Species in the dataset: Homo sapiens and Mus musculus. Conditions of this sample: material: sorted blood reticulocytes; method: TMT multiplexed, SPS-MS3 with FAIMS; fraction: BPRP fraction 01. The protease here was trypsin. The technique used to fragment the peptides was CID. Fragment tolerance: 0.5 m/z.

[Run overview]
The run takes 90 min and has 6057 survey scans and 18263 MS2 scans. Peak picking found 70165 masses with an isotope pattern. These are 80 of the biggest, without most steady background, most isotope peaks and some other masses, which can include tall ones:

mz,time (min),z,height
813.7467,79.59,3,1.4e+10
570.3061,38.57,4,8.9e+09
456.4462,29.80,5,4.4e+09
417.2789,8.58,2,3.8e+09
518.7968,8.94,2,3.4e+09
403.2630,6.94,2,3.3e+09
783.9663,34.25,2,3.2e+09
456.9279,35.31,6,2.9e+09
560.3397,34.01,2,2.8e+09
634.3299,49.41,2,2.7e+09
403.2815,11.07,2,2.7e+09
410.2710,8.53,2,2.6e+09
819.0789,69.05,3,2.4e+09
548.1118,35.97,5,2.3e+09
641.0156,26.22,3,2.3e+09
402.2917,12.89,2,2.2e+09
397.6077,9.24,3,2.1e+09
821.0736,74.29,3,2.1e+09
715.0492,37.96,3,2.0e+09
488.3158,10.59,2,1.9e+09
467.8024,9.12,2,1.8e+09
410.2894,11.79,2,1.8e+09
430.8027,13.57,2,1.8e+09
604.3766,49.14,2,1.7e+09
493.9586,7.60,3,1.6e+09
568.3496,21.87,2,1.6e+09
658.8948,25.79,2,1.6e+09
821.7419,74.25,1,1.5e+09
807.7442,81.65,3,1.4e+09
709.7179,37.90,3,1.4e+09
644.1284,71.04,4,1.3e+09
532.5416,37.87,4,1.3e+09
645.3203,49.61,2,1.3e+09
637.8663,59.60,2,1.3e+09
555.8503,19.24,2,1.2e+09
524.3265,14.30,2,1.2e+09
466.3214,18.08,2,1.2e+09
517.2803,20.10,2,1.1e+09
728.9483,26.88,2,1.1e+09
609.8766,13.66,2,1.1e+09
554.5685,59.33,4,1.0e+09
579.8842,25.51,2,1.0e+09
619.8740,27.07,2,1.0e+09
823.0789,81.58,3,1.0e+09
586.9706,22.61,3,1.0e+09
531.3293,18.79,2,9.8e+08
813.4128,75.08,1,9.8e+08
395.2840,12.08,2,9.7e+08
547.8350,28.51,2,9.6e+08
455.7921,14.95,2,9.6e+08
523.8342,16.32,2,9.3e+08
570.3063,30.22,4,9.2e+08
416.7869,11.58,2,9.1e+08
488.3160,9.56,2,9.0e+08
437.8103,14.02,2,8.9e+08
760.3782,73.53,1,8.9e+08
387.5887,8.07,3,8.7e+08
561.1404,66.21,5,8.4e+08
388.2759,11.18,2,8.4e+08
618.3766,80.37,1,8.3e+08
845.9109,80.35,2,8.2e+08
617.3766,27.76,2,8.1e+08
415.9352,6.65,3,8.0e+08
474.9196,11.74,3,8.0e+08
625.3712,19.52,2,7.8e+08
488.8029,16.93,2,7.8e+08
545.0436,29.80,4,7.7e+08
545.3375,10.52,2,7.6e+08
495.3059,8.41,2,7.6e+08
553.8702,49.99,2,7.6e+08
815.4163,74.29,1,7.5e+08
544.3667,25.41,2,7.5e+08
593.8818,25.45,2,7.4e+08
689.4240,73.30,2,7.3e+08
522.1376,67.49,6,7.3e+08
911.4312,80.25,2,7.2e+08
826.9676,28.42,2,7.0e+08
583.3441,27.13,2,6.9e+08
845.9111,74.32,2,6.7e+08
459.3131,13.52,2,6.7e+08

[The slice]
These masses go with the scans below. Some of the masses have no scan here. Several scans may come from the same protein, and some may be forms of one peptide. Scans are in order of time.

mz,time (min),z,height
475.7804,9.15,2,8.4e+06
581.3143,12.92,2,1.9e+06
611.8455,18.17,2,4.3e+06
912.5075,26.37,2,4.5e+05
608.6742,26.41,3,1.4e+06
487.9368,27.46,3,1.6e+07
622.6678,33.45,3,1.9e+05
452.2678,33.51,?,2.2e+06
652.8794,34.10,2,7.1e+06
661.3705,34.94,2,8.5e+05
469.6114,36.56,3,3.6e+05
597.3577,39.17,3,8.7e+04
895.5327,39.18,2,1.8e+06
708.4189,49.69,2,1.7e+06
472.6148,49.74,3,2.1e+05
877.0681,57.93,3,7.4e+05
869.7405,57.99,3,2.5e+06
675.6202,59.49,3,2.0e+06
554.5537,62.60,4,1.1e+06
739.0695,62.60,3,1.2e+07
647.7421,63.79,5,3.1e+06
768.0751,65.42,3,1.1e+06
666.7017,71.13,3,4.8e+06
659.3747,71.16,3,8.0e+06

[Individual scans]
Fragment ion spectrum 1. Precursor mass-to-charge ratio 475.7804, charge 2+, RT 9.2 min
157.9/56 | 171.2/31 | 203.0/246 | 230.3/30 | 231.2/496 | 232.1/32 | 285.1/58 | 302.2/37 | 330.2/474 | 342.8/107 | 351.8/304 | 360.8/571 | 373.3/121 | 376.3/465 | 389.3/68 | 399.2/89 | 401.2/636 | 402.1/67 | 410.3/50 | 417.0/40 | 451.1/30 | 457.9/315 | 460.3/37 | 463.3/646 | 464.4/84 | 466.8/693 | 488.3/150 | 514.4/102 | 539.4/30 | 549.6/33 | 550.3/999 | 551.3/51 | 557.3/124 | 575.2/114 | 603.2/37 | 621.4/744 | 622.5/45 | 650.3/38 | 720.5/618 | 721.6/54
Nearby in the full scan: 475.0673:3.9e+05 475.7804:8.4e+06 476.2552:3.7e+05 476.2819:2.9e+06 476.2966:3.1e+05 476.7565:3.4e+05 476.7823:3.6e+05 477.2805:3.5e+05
Putative IDs: {"MVVASSK[+229.1629]": "99%"}
Protein: C-1-tetrahydrofolate synthase, cytoplasmic (Mthfd1, Q922D8) (or a close relative)
Marked peaks:
157.9/56 "unassigned" | 171.2/31 "unassigned" | 203.0/246 "a2" | 230.3/30 "unassigned" | 231.2/496 "b2" | 232.1/32 "unassigned" | 285.1/58 "unassigned" | 302.2/37 "a3" | 330.2/474 "b3" | 342.8/107 "unassigned" | 351.8/304 "unassigned" | 360.8/571 "y5^2" | 373.3/121 "a4" | 376.3/465 "y1" | 389.3/68 "unassigned" | 399.2/89 "unassigned" | 401.2/636 "b4" | 402.1/67 "b4+i" | 410.3/50 "y6^2" | 417.0/40 "unassigned" | 451.1/30 "unassigned" | 457.9/315 "unassigned" | 460.3/37 "a5" | 463.3/646 "y2" | 464.4/84 "y2+i" | 466.8/693 "precursor-18^2" | 488.3/150 "b5" | 514.4/102 "unassigned" | 539.4/30 "unassigned" | 549.6/33 "unassigned" | 550.3/999 "y3" | 551.3/51 "y3+i" | 557.3/124 "b6-18" | 575.2/114 "b6" | 603.2/37 "unassigned" | 621.4/744 "y4" | 622.5/45 "y4+i" | 650.3/38 "unassigned" | 720.5/618 "y5" | 721.6/54 "y5+i"

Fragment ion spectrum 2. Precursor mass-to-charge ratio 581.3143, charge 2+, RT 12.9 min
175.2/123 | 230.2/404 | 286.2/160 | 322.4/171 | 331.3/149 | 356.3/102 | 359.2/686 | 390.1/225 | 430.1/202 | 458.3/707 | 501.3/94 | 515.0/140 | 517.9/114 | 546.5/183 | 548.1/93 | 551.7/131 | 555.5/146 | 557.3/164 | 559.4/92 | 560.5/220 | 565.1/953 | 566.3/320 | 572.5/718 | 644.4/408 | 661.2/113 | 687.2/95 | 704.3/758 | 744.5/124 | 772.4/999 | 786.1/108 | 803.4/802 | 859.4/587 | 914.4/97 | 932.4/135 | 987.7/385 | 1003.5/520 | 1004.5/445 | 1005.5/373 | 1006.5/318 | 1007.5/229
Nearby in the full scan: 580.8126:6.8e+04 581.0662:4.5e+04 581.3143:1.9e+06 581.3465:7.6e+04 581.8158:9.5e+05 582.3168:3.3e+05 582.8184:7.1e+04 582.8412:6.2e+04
Putative IDs: {"[+229.1629]-EVWQSQR": "99%"}
Protein: Aftiphilin (Aftph, Q80WT5)
Marked peaks:
175.2/123 "y1" | 230.2/404 "unassigned" | 286.2/160 "unassigned" | 322.4/171 "unassigned" | 331.3/149 "a1" | 356.3/102 "unassigned" | 359.2/686 "b1" | 390.1/225 "y3" | 430.1/202 "a2" | 458.3/707 "b2" | 501.3/94 "y4-17" | 515.0/140 "unassigned" | 517.9/114 "unassigned" | 546.5/183 "unassigned" | 548.1/93 "unassigned" | 551.7/131 "unassigned" | 555.5/146 "unassigned" | 557.3/164 "unassigned" | 559.4/92 "unassigned" | 560.5/220 "unassigned" | 565.1/953 "unassigned" | 566.3/320 "unassigned" | 572.5/718 "precursor-18^2" | 644.4/408 "b3" | 661.2/113 "unassigned" | 687.2/95 "y5-17" | 704.3/758 "y5" | 744.5/124 "unassigned" | 772.4/999 "b4" | 786.1/108 "unassigned" | 803.4/802 "y6" | 859.4/587 "b5" | 914.4/97 "unassigned" | 932.4/135 "unassigned" | 987.7/385 "unassigned" | 1003.5/520 "unassigned" | 1004.5/445 "unassigned" | 1005.5/373 "unassigned" | 1006.5/318 "unassigned" | 1007.5/229 "unassigned"

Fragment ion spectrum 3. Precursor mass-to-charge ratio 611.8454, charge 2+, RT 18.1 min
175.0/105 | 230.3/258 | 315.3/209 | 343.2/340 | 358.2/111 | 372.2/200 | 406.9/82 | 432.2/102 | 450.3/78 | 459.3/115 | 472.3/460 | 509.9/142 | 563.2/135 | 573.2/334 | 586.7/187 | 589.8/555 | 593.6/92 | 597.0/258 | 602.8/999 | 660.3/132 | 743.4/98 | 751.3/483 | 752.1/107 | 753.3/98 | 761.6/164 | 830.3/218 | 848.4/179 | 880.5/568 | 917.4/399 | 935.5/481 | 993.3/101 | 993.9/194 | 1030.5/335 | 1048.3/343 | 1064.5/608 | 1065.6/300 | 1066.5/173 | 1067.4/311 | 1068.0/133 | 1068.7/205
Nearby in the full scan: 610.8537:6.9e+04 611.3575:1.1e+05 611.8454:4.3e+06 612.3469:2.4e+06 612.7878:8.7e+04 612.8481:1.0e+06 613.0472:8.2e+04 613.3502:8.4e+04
Putative IDs: {"[+229.1629]-LETSTSSLR": "99%"}
Protein: Aftiphilin (Aftph, Q80WT5)
Marked peaks:
175.0/105 "y1" | 230.3/258 "unassigned" | 315.3/209 "a1" | 343.2/340 "b1" | 358.2/111 "y3-17" | 372.2/200 "unassigned" | 406.9/82 "unassigned" | 432.2/102 "unassigned" | 450.3/78 "unassigned" | 459.3/115 "unassigned" | 472.3/460 "b2" | 509.9/142 "unassigned" | 563.2/135 "y5" | 573.2/334 "b3" | 586.7/187 "unassigned" | 589.8/555 "unassigned" | 593.6/92 "unassigned" | 597.0/258 "unassigned" | 602.8/999 "precursor-18^2" | 660.3/132 "b4" | 743.4/98 "b5-18" | 751.3/483 "y7" | 752.1/107 "y7+i" | 753.3/98 "unassigned" | 761.6/164 "b5" | 830.3/218 "b6-18" | 848.4/179 "b6" | 880.5/568 "y8" | 917.4/399 "b7-18" | 935.5/481 "b7" | 993.3/101 "unassigned" | 993.9/194 "unassigned" | 1030.5/335 "b8-18" | 1048.3/343 "b8" | 1064.5/608 "unassigned" | 1065.6/300 "unassigned" | 1066.5/173 "unassigned" | 1067.4/311 "unassigned" | 1068.0/133 "unassigned" | 1068.7/205 "unassigned"

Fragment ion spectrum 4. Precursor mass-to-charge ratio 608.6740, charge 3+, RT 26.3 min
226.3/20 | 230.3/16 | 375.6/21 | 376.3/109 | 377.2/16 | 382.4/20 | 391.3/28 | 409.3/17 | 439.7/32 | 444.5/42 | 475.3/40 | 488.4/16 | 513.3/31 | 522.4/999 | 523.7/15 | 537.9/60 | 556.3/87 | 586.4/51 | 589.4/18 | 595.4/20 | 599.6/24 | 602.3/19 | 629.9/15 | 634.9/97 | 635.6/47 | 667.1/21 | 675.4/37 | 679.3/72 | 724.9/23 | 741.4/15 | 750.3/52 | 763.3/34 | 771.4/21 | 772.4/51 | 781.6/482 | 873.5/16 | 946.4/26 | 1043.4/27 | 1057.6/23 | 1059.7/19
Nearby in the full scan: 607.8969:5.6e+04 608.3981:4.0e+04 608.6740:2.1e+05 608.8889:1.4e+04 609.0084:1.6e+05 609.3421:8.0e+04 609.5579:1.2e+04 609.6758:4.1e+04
Putative IDs: {"[+229.1629]-QPTPQPPVDC[+57.0215]VK[+229.1629]": "99%"}
Protein: Loricrin (LORICRIN, P23490, Homo sapiens)
Marked peaks:
226.3/20 "unassigned" | 230.3/16 "unassigned" | 375.6/21 "unassigned" | 376.3/109 "y1" | 377.2/16 "y1+i" | 382.4/20 "unassigned" | 391.3/28 "unassigned" | 409.3/17 "unassigned" | 439.7/32 "b6^2" | 444.5/42 "unassigned" | 475.3/40 "y2" | 488.4/16 "unassigned" | 513.3/31 "y7-18^2" | 522.4/999 "y7^2" | 523.7/15 "unassigned" | 537.9/60 "b8^2" | 556.3/87 "b3" | 586.4/51 "unassigned" | 589.4/18 "unassigned" | 595.4/20 "b9^2" | 599.6/24 "unassigned" | 602.3/19 "unassigned" | 629.9/15 "unassigned" | 634.9/97 "y9^2" | 635.6/47 "unassigned" | 667.1/21 "unassigned" | 675.4/37 "b10^2" | 679.3/72 "unassigned" | 724.9/23 "unassigned" | 741.4/15 "unassigned" | 750.3/52 "y4" | 763.3/34 "b5-18" | 771.4/21 "unassigned" | 772.4/51 "unassigned" | 781.6/482 "b5" | 873.5/16 "unassigned" | 946.4/26 "y6" | 1043.4/27 "y7" | 1057.6/23 "b8-17" | 1059.7/19 "unassigned"

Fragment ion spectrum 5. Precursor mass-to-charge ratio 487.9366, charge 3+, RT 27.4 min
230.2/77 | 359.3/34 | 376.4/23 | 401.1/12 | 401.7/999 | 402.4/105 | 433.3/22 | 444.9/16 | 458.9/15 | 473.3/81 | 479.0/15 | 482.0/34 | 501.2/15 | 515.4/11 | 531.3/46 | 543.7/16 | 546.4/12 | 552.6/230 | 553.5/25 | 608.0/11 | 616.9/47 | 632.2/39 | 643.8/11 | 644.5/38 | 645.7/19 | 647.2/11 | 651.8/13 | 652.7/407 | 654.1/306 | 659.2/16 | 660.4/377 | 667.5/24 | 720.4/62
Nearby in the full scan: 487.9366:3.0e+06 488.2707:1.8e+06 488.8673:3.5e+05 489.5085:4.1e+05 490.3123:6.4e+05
Putative IDs: no peptide assigned

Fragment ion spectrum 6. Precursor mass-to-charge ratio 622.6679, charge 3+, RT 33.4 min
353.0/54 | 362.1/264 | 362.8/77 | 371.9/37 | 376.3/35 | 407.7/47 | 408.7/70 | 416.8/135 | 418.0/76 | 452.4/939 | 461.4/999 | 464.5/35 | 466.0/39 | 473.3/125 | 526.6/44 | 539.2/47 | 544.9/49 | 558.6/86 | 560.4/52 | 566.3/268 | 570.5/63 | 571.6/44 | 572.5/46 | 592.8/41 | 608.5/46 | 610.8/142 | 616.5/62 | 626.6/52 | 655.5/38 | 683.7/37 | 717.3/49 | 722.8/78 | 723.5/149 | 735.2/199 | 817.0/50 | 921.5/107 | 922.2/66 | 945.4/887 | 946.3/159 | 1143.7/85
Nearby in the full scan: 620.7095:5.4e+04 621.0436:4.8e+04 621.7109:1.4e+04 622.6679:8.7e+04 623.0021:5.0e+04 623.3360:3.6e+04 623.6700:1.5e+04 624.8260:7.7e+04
Putative IDs: {"[+229.1629]-SSDDTPLPTPSYK[+229.1629]": "99%"}
Protein: Pre-mRNA-splicing factor ATP-dependent RNA helicase PRP16 (Dhx38, Q80X98)
Marked peaks:
353.0/54 "unassigned" | 362.1/264 "y4^2" | 362.8/77 "unassigned" | 371.9/37 "unassigned" | 376.3/35 "unassigned" | 407.7/47 "b6-18^2" | 408.7/70 "unassigned" | 416.8/135 "b6^2" | 418.0/76 "unassigned" | 452.4/939 "y6-18^2" | 461.4/999 "y6^2" | 464.5/35 "unassigned" | 466.0/39 "unassigned" | 473.3/125 "b7^2" | 526.6/44 "unassigned" | 539.2/47 "y2" | 544.9/49 "unassigned" | 558.6/86 "unassigned" | 560.4/52 "unassigned" | 566.3/268 "y8^2" | 570.5/63 "unassigned" | 571.6/44 "unassigned" | 572.5/46 "b9^2" | 592.8/41 "unassigned" | 608.5/46 "unassigned" | 610.8/142 "unassigned" | 616.5/62 "unassigned" | 626.6/52 "unassigned" | 655.5/38 "b11-18^2" | 683.7/37 "unassigned" | 717.3/49 "b5-18" | 722.8/78 "unassigned" | 723.5/149 "y4" | 735.2/199 "b5" | 817.0/50 "unassigned" | 921.5/107 "y6" | 922.2/66 "unassigned" | 945.4/887 "b7" | 946.3/159 "b7+i" | 1143.7/85 "b9"

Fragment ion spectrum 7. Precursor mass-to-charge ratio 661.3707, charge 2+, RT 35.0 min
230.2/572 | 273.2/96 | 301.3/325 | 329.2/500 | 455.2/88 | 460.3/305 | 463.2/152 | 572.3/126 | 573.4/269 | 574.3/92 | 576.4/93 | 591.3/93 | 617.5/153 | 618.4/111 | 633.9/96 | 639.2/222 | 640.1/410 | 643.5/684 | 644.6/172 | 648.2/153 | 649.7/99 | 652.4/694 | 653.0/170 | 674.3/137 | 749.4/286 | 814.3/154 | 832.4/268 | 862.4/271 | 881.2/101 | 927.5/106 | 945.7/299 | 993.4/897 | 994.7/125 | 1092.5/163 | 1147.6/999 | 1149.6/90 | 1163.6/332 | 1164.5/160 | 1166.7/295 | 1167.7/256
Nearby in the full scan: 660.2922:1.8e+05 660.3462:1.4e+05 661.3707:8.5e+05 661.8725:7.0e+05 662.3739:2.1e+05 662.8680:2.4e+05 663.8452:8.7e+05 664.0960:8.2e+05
Putative IDs: {"[+229.1629]-VMLTGTLSDR": "99%"}
Protein: 85/88 kDa calcium-independent phospholipase A2 (Pla2g6, P97819)
Marked peaks:
230.2/572 "unassigned" | 273.2/96 "unassigned" | 301.3/325 "a1" | 329.2/500 "b1" | 455.2/88 "unassigned" | 460.3/305 "b2" | 463.2/152 "unassigned" | 572.3/126 "unassigned" | 573.4/269 "b3" | 574.3/92 "unassigned" | 576.4/93 "unassigned" | 591.3/93 "y5" | 617.5/153 "unassigned" | 618.4/111 "unassigned" | 633.9/96 "unassigned" | 639.2/222 "unassigned" | 640.1/410 "unassigned" | 643.5/684 "unassigned" | 644.6/172 "unassigned" | 648.2/153 "y6" | 649.7/99 "unassigned" | 652.4/694 "precursor-18^2" | 653.0/170 "unassigned" | 674.3/137 "b4" | 749.4/286 "y7" | 814.3/154 "unassigned" | 832.4/268 "b6" | 862.4/271 "y8" | 881.2/101 "unassigned" | 927.5/106 "b7-18" | 945.7/299 "b7" | 993.4/897 "y9" | 994.7/125 "unassigned" | 1092.5/163 "unassigned" | 1147.6/999 "b9" | 1149.6/90 "unassigned" | 1163.6/332 "unassigned" | 1164.5/160 "unassigned" | 1166.7/295 "unassigned" | 1167.7/256 "unassigned"

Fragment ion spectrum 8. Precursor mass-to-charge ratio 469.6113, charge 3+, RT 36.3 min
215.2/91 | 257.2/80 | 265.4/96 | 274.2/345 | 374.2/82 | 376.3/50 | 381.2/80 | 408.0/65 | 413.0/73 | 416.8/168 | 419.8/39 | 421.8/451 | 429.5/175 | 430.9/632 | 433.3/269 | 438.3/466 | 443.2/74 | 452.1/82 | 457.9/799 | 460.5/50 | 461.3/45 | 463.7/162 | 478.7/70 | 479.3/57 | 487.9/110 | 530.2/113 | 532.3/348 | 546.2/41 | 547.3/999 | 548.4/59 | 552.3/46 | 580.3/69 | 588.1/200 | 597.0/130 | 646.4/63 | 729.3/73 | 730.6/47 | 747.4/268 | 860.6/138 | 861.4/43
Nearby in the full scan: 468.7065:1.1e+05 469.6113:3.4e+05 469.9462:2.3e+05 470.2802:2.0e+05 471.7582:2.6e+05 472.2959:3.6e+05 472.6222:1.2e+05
Putative IDs: {"LTAFVNTLNGK[+229.1629]": "99%"}
Protein: 26S proteasome non-ATPase regulatory subunit 4 (Psmd4, O35226) (or a close relative)
Marked peaks:
215.2/91 "b2" | 257.2/80 "unassigned" | 265.4/96 "unassigned" | 274.2/345 "y3^2" | 374.2/82 "b7^2" | 376.3/50 "y1" | 381.2/80 "y5^2" | 408.0/65 "unassigned" | 413.0/73 "unassigned" | 416.8/168 "unassigned" | 419.8/39 "unassigned" | 421.8/451 "b8-18^2" | 429.5/175 "y6-18^2" | 430.9/632 "b8^2" | 433.3/269 "y2 or b4" | 438.3/466 "y6^2" | 443.2/74 "unassigned" | 452.1/82 "unassigned" | 457.9/799 "unassigned" | 460.5/50 "unassigned" | 461.3/45 "unassigned" | 463.7/162 "precursor-18^3" | 478.7/70 "unassigned" | 479.3/57 "unassigned" | 487.9/110 "y7^2 or b9^2" | 530.2/113 "y3-17" | 532.3/348 "b5" | 546.2/41 "unassigned" | 547.3/999 "y3" | 548.4/59 "y3+i" | 552.3/46 "y8-18^2" | 580.3/69 "unassigned" | 588.1/200 "y9-18^2" | 597.0/130 "y9^2" | 646.4/63 "b6" | 729.3/73 "unassigned" | 730.6/47 "unassigned" | 747.4/268 "b7" | 860.6/138 "b8" | 861.4/43 "b8+i"

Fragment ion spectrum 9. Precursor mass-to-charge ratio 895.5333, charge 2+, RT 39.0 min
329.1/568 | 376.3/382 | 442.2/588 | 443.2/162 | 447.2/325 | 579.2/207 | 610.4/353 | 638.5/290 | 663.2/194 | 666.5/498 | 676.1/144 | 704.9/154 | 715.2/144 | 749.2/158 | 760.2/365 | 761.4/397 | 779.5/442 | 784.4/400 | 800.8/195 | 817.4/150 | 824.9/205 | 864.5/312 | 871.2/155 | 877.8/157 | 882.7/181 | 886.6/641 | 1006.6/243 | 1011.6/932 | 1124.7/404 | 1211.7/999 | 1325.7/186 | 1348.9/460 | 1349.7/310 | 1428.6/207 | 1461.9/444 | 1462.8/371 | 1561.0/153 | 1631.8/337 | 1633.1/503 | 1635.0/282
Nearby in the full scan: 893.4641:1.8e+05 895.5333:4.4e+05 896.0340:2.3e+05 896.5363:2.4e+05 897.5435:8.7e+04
Putative IDs: {"[+229.1629]-VIHSILNSSYAK[+229.1629]": "99%"}
Protein: Tubulin gamma-1 chain (Tubg1, P83887) (or a close relative)
Marked peaks:
329.1/568 "b1" | 376.3/382 "y1" | 442.2/588 "b2" | 443.2/162 "b2+i" | 447.2/325 "y2" | 579.2/207 "b3" | 610.4/353 "y3" | 638.5/290 "a4" | 663.2/194 "unassigned" | 666.5/498 "b4" | 676.1/144 "unassigned" | 704.9/154 "unassigned" | 715.2/144 "unassigned" | 749.2/158 "unassigned" | 760.2/365 "unassigned" | 761.4/397 "b5-18" | 779.5/442 "b5" | 784.4/400 "y5" | 800.8/195 "unassigned" | 817.4/150 "unassigned" | 824.9/205 "unassigned" | 864.5/312 "unassigned" | 871.2/155 "unassigned" | 877.8/157 "unassigned" | 882.7/181 "unassigned" | 886.6/641 "precursor-18^2" | 1006.6/243 "b7" | 1011.6/932 "y7" | 1124.7/404 "y8" | 1211.7/999 "y9" | 1325.7/186 "b10-18" | 1348.9/460 "y10" | 1349.7/310 "unassigned" | 1428.6/207 "unassigned" | 1461.9/444 "y11" | 1462.8/371 "y11+i" | 1561.0/153 "unassigned" | 1631.8/337 "unassigned" | 1633.1/503 "unassigned" | 1635.0/282 "unassigned"

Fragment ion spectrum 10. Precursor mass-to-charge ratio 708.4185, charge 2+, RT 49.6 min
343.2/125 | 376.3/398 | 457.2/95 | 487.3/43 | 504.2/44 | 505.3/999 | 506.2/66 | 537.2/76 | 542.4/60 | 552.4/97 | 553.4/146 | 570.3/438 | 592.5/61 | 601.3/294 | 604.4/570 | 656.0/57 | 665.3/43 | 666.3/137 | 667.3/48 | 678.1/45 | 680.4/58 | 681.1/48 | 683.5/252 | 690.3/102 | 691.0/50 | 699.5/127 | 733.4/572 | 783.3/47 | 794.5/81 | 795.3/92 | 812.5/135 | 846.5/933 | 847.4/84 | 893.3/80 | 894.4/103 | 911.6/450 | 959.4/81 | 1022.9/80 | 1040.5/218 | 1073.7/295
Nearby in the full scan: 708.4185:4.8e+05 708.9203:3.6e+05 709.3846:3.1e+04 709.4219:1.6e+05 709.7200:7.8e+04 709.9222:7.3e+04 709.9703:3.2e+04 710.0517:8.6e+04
Putative IDs: {"TLQNILEVEK[+229.1629]": "99%"}
Protein: Glycolipid transfer protein (Gltp, Q9JL62)
Marked peaks:
343.2/125 "b3" | 376.3/398 "y1" | 457.2/95 "b4" | 487.3/43 "y2-18" | 504.2/44 "unassigned" | 505.3/999 "y2" | 506.2/66 "y2+i" | 537.2/76 "unassigned" | 542.4/60 "unassigned" | 552.4/97 "unassigned" | 553.4/146 "b5-17" | 570.3/438 "b5" | 592.5/61 "y8-18^2" | 601.3/294 "y8^2" | 604.4/570 "y3" | 656.0/57 "unassigned" | 665.3/43 "b6-18" | 666.3/137 "b6-17" | 667.3/48 "b6-17+i" | 678.1/45 "unassigned" | 680.4/58 "unassigned" | 681.1/48 "unassigned" | 683.5/252 "b6" | 690.3/102 "unassigned" | 691.0/50 "unassigned" | 699.5/127 "precursor-18^2" | 733.4/572 "y4" | 783.3/47 "unassigned" | 794.5/81 "b7-18" | 795.3/92 "unassigned" | 812.5/135 "b7" | 846.5/933 "y5" | 847.4/84 "y5+i" | 893.3/80 "unassigned" | 894.4/103 "b8-17" | 911.6/450 "b8" | 959.4/81 "unassigned" | 1022.9/80 "unassigned" | 1040.5/218 "b9" | 1073.7/295 "y7"

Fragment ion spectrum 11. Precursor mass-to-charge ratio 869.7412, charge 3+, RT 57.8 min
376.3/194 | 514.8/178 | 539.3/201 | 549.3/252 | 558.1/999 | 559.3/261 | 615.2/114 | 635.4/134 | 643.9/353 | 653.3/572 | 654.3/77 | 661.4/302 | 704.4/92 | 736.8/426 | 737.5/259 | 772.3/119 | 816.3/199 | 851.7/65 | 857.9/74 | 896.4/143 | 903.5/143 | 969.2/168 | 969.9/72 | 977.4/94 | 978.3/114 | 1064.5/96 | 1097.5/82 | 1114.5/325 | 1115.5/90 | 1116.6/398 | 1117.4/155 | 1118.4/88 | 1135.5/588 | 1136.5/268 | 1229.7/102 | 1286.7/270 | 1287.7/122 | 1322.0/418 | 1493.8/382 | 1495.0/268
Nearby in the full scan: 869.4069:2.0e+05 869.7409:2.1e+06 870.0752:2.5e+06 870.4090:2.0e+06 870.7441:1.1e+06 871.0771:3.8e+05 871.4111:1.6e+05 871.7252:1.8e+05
Putative IDs: {"[+229.1629]-MDIDDGTSAWGDPNSYNYK[+229.1629]": "99%"}
Protein: Trinucleotide repeat-containing gene 6B protein (Tnrc6b, Q8BKI2)
Marked peaks:
376.3/194 "y1" | 514.8/178 "unassigned" | 539.3/201 "y2" | 549.3/252 "unassigned" | 558.1/999 "y7^2" | 559.3/261 "unassigned" | 615.2/114 "y8^2" | 635.4/134 "y3-18 or y9-17^2" | 643.9/353 "y9^2" | 653.3/572 "y3" | 654.3/77 "y3+i" | 661.4/302 "b10^2" | 704.4/92 "b4" | 736.8/426 "y10^2" | 737.5/259 "unassigned" | 772.3/119 "y11^2" | 816.3/199 "y4 or y12^2" | 851.7/65 "unassigned" | 857.9/74 "unassigned" | 896.4/143 "b15^2" | 903.5/143 "y5" | 969.2/168 "b16-18^2" | 969.9/72 "unassigned" | 977.4/94 "b7" | 978.3/114 "b16^2" | 1064.5/96 "b8" | 1097.5/82 "y7-17" | 1114.5/325 "y7" | 1115.5/90 "y7+i" | 1116.6/398 "b18^2" | 1117.4/155 "unassigned" | 1118.4/88 "unassigned" | 1135.5/588 "b9" | 1136.5/268 "b9+i" | 1229.7/102 "y8" | 1286.7/270 "y9" | 1287.7/122 "y9+i" | 1322.0/418 "unassigned" | 1493.8/382 "b12" | 1495.0/268 "b12+i"

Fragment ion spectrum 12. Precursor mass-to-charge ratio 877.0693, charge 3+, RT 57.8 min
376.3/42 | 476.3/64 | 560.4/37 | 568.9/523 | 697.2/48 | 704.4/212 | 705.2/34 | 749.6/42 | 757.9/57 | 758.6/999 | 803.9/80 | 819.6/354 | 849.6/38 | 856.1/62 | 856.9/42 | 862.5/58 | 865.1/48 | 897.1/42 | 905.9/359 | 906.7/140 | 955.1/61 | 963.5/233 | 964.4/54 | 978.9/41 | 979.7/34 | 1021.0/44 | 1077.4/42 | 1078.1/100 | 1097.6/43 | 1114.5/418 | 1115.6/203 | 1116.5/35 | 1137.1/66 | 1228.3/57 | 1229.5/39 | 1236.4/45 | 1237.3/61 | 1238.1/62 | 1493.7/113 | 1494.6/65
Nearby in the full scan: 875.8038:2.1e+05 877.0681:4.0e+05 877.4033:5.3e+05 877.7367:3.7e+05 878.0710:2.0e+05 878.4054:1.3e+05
Putative IDs: {"[+229.1629]-MDIDDGTSAWGDPNSYNYK[+229.1629], carrying a sodium ion in place of a proton (+21.982 Da) at an undetermined site": "40%"}
Protein: Trinucleotide repeat-containing gene 6B protein (Tnrc6b, Q8BKI2), if the peptide is right
Marked peaks:
376.3/42 "y1" | 476.3/64 "b2" | 560.4/37 "unassigned" | 568.9/523 "unassigned" | 697.2/48 "unassigned" | 704.4/212 "b4" | 705.2/34 "b4+i" | 749.6/42 "unassigned" | 757.9/57 "unassigned" | 758.6/999 "b12^2" | 803.9/80 "unassigned" | 819.6/354 "b5" | 849.6/38 "unassigned" | 856.1/62 "unassigned" | 856.9/42 "unassigned" | 862.5/58 "unassigned" | 865.1/48 "unassigned" | 897.1/42 "y14-18^2" | 905.9/359 "y14^2" | 906.7/140 "unassigned" | 955.1/61 "unassigned" | 963.5/233 "y15^2" | 964.4/54 "unassigned" | 978.9/41 "unassigned" | 979.7/34 "unassigned" | 1021.0/44 "y16^2" | 1077.4/42 "y17^2" | 1078.1/100 "unassigned" | 1097.6/43 "y7-17" | 1114.5/418 "y7" | 1115.6/203 "y7+i" | 1116.5/35 "unassigned" | 1137.1/66 "unassigned" | 1228.3/57 "unassigned" | 1229.5/39 "unassigned" | 1236.4/45 "unassigned" | 1237.3/61 "unassigned" | 1238.1/62 "unassigned" | 1493.7/113 "unassigned" | 1494.6/65 "unassigned"

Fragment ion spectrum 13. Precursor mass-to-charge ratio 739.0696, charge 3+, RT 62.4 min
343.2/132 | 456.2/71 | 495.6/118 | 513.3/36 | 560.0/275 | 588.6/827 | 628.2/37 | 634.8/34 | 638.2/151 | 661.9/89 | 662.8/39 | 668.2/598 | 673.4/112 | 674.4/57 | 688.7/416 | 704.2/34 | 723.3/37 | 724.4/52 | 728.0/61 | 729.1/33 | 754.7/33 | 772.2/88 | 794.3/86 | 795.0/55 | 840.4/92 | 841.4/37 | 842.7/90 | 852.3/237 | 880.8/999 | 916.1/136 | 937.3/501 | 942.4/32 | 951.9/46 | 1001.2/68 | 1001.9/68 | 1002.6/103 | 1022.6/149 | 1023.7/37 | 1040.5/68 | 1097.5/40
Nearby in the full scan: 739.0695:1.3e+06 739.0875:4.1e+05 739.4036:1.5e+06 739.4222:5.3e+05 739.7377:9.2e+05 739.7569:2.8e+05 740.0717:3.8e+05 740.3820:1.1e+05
Putative IDs: {"DVQIGDIVTVGEC[+57.0215]RPLSK[+229.1629]": "99%"}
Protein: Small ribosomal subunit protein uS17 (Rps11, P62281)
Marked peaks:
343.2/132 "b3" | 456.2/71 "b4" | 495.6/118 "unassigned" | 513.3/36 "b5" | 560.0/275 "y7^2" | 588.6/827 "y8^2" | 628.2/37 "b6" | 634.8/34 "unassigned" | 638.2/151 "y9^2" | 661.9/89 "unassigned" | 662.8/39 "unassigned" | 668.2/598 "y16^3" | 673.4/112 "y4" | 674.4/57 "y4+i" | 688.7/416 "y10^2" | 704.2/34 "unassigned" | 723.3/37 "b7-18" | 724.4/52 "unassigned" | 728.0/61 "unassigned" | 729.1/33 "unassigned" | 754.7/33 "unassigned" | 772.2/88 "b14^2" | 794.3/86 "y12^2" | 795.0/55 "unassigned" | 840.4/92 "b8" | 841.4/37 "b8+i" | 842.7/90 "unassigned" | 852.3/237 "y13^2" | 880.8/999 "y14^2" | 916.1/136 "unassigned" | 937.3/501 "y15^2" | 942.4/32 "unassigned" | 951.9/46 "unassigned" | 1001.2/68 "y16^2" | 1001.9/68 "unassigned" | 1002.6/103 "unassigned" | 1022.6/149 "b10-18" | 1023.7/37 "b10-18+i" | 1040.5/68 "b10" | 1097.5/40 "b11"

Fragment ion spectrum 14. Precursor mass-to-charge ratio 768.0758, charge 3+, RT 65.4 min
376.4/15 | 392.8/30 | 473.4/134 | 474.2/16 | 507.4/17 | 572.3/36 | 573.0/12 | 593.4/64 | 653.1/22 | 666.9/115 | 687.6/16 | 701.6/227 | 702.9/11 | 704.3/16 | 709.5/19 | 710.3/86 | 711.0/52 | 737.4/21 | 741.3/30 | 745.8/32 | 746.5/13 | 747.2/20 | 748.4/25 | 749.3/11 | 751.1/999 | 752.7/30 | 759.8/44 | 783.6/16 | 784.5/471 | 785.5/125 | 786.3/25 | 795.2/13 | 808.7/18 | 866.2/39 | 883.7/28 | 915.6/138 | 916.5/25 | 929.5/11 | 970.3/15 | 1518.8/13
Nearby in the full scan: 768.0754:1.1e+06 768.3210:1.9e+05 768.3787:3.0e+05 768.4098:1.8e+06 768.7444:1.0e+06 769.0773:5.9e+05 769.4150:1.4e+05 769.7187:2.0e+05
Putative IDs: {"[+229.1629]-EFHELQGDFSVPDVPK[+229.1629]": "99%"}
Protein: Vam6/Vps39-like protein (Vps39, Q8R5L3)
Marked peaks:
376.4/15 "unassigned" | 392.8/30 "y5^2" | 473.4/134 "y2" | 474.2/16 "y2+i" | 507.4/17 "unassigned" | 572.3/36 "y3" | 573.0/12 "unassigned" | 593.4/64 "b8^2" | 653.1/22 "unassigned" | 666.9/115 "b9^2" | 687.6/16 "unassigned" | 701.6/227 "b10-18^2" | 702.9/11 "unassigned" | 704.3/16 "unassigned" | 709.5/19 "unassigned" | 710.3/86 "b10^2" | 711.0/52 "unassigned" | 737.4/21 "unassigned" | 741.3/30 "unassigned" | 745.8/32 "unassigned" | 746.5/13 "unassigned" | 747.2/20 "unassigned" | 748.4/25 "unassigned" | 749.3/11 "unassigned" | 751.1/999 "b11-18^2" | 752.7/30 "unassigned" | 759.8/44 "b11^2" | 783.6/16 "unassigned" | 784.5/471 "y5" | 785.5/125 "y5+i" | 786.3/25 "unassigned" | 795.2/13 "unassigned" | 808.7/18 "unassigned" | 866.2/39 "b13^2" | 883.7/28 "y6" | 915.6/138 "b14^2" | 916.5/25 "unassigned" | 929.5/11 "unassigned" | 970.3/15 "unassigned" | 1518.8/13 "b11"

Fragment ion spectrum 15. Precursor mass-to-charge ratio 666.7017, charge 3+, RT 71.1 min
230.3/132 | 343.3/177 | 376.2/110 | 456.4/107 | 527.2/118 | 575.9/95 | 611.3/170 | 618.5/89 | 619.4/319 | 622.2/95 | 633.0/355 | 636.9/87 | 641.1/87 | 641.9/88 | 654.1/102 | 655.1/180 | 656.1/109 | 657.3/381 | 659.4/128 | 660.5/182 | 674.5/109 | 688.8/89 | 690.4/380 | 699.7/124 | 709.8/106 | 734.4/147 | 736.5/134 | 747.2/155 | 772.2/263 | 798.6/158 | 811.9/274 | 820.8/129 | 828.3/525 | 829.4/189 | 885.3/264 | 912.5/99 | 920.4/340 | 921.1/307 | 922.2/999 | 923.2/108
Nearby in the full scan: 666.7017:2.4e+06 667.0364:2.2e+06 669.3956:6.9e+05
Putative IDs: {"[+229.1629]-IIAFVGSPVEDNEK[+229.1629] with a sodium ion in place of a proton (+21.982 Da); the site is not settled": "90%"}
Protein: 26S proteasome non-ATPase regulatory subunit 4 (Psmd4, O35226)
Marked peaks:
230.3/132 "unassigned" | 343.3/177 "b1" | 376.2/110 "y1" | 456.4/107 "b2" | 527.2/118 "unassigned" | 575.9/95 "unassigned" | 611.3/170 "unassigned" | 618.5/89 "unassigned" | 619.4/319 "y3" | 622.2/95 "unassigned" | 633.0/355 "b10^2" | 636.9/87 "unassigned" | 641.1/87 "unassigned" | 641.9/88 "unassigned" | 654.1/102 "unassigned" | 655.1/180 "unassigned" | 656.1/109 "unassigned" | 657.3/381 "unassigned" | 659.4/128 "unassigned" | 660.5/182 "unassigned" | 674.5/109 "b4" | 688.8/89 "unassigned" | 690.4/380 "b11^2" | 699.7/124 "unassigned" | 709.8/106 "unassigned" | 734.4/147 "y4" | 736.5/134 "y11^2" | 747.2/155 "unassigned" | 772.2/263 "y12^2" | 798.6/158 "unassigned" | 811.9/274 "b13^2" | 820.8/129 "unassigned" | 828.3/525 "y13^2" | 829.4/189 "unassigned" | 885.3/264 "y5" | 912.5/99 "unassigned" | 920.4/340 "unassigned" | 921.1/307 "unassigned" | 922.2/999 "unassigned" | 923.2/108 "unassigned"

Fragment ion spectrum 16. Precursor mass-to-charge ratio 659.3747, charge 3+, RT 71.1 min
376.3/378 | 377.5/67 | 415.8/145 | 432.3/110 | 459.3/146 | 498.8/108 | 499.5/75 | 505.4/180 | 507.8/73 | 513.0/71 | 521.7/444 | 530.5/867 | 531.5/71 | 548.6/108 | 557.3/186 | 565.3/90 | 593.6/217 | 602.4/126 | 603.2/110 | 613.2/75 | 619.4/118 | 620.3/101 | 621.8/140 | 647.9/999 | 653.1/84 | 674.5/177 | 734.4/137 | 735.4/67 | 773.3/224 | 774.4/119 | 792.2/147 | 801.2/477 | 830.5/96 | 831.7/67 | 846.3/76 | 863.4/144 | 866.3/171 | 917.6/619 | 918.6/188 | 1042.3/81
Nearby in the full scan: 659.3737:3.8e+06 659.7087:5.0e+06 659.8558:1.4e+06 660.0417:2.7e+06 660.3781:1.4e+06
Against scan 15, the neutral mass is about 21.98 Da lighter. The peaks in common include that scan's b4, y1, y3 and y4. Moved by the same mass, divided by the ion's charge: that scan's b10^2 to 621.8, b13^2 to 801.2, y5 to 863.4.
Putative IDs: {"[+229.1629]-IIAFVGSPVEDNEK[+229.1629]": "99%"}
Protein: 26S proteasome non-ATPase regulatory subunit 4 (Psmd4, O35226)
Marked peaks:
376.3/378 "y1" | 377.5/67 "y1+i" | 415.8/145 "b6^2" | 432.3/110 "y5^2" | 459.3/146 "b7^2" | 498.8/108 "b8-18^2" | 499.5/75 "unassigned" | 505.4/180 "y2" | 507.8/73 "b8^2" | 513.0/71 "unassigned" | 521.7/444 "unassigned" | 530.5/867 "y7^2" | 531.5/71 "unassigned" | 548.6/108 "b9-18^2" | 557.3/186 "b9^2" | 565.3/90 "unassigned" | 593.6/217 "unassigned" | 602.4/126 "y9^2 or y3-17" | 603.2/110 "unassigned" | 613.2/75 "unassigned" | 619.4/118 "y3" | 620.3/101 "unassigned" | 621.8/140 "b10^2" | 647.9/999 "unassigned" | 653.1/84 "unassigned" | 674.5/177 "b4" | 734.4/137 "y4" | 735.4/67 "y4+i" | 773.3/224 "unassigned" | 774.4/119 "unassigned" | 792.2/147 "b13-18^2" | 801.2/477 "b13^2" | 830.5/96 "b6" | 831.7/67 "unassigned" | 846.3/76 "unassigned" | 863.4/144 "y5" | 866.3/171 "unassigned" | 917.6/619 "b7" | 918.6/188 "b7+i" | 1042.3/81 "unassigned"

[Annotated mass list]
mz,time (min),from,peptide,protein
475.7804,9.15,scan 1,MVVASSK[+229.1629],Mthfd1 (or a close relative)
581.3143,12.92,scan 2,[+229.1629]-EVWQSQR,Aftph
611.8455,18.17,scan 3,[+229.1629]-LETSTSSLR,Aftph
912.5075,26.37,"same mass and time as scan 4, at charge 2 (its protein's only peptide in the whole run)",[+229.1629]-QPTPQPPVDC[+57.0215]VK[+229.1629],LORICRIN (rests on one peptide)
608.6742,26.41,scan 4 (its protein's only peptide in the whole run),[+229.1629]-QPTPQPPVDC[+57.0215]VK[+229.1629],LORICRIN (rests on one peptide)
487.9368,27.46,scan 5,unassigned,-
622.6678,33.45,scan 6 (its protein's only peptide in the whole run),[+229.1629]-SSDDTPLPTPSYK[+229.1629],Dhx38 (rests on one peptide)
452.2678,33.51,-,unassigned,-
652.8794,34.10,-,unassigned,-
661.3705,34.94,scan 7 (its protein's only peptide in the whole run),[+229.1629]-VMLTGTLSDR,Pla2g6 (rests on one peptide)
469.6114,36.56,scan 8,LTAFVNTLNGK[+229.1629],Psmd4 (or a close relative)
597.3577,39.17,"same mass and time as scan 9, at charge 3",[+229.1629]-VIHSILNSSYAK[+229.1629],Tubg1 (or a close relative)
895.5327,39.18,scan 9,[+229.1629]-VIHSILNSSYAK[+229.1629],Tubg1 (or a close relative)
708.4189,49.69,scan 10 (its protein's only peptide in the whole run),TLQNILEVEK[+229.1629],Gltp (rests on one peptide)
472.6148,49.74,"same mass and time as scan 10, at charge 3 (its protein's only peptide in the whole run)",TLQNILEVEK[+229.1629],Gltp (rests on one peptide)
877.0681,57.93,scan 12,"[+229.1629]-MDIDDGTSAWGDPNSYNYK[+229.1629] and a sodium ion in place of a proton (+21.982 Da), position not fixed by the fragments (only a guess)","Tnrc6b, if the peptide is right"
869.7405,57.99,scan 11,[+229.1629]-MDIDDGTSAWGDPNSYNYK[+229.1629],Tnrc6b
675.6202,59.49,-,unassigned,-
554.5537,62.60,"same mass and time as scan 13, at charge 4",DVQIGDIVTVGEC[+57.0215]RPLSK[+229.1629],Rps11
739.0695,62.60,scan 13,DVQIGDIVTVGEC[+57.0215]RPLSK[+229.1629],Rps11
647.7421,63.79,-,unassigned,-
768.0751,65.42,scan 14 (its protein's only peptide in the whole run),[+229.1629]-EFHELQGDFSVPDVPK[+229.1629],Vps39 (rests on one peptide)
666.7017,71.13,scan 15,[+229.1629]-IIAFVGSPVEDNEK[+229.1629] + a sodium ion in place of a proton (+21.982 Da) (site open),Psmd4
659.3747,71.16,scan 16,[+229.1629]-IIAFVGSPVEDNEK[+229.1629],Psmd4

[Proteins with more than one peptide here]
- Scans 2 and 3: 2 peptides of Aftiphilin (Aftph, Q80WT5). These scans cover residues 597-603 and 855-863 of its 931 residues.
- Scans 8, 15 and 16: 2 peptides of 26S proteasome non-ATPase regulatory subunit 4 (Psmd4, O35226). These scans cover residues 109-122 and 153-163 of its 376 residues. 1 of the peptides could also come from a close relative.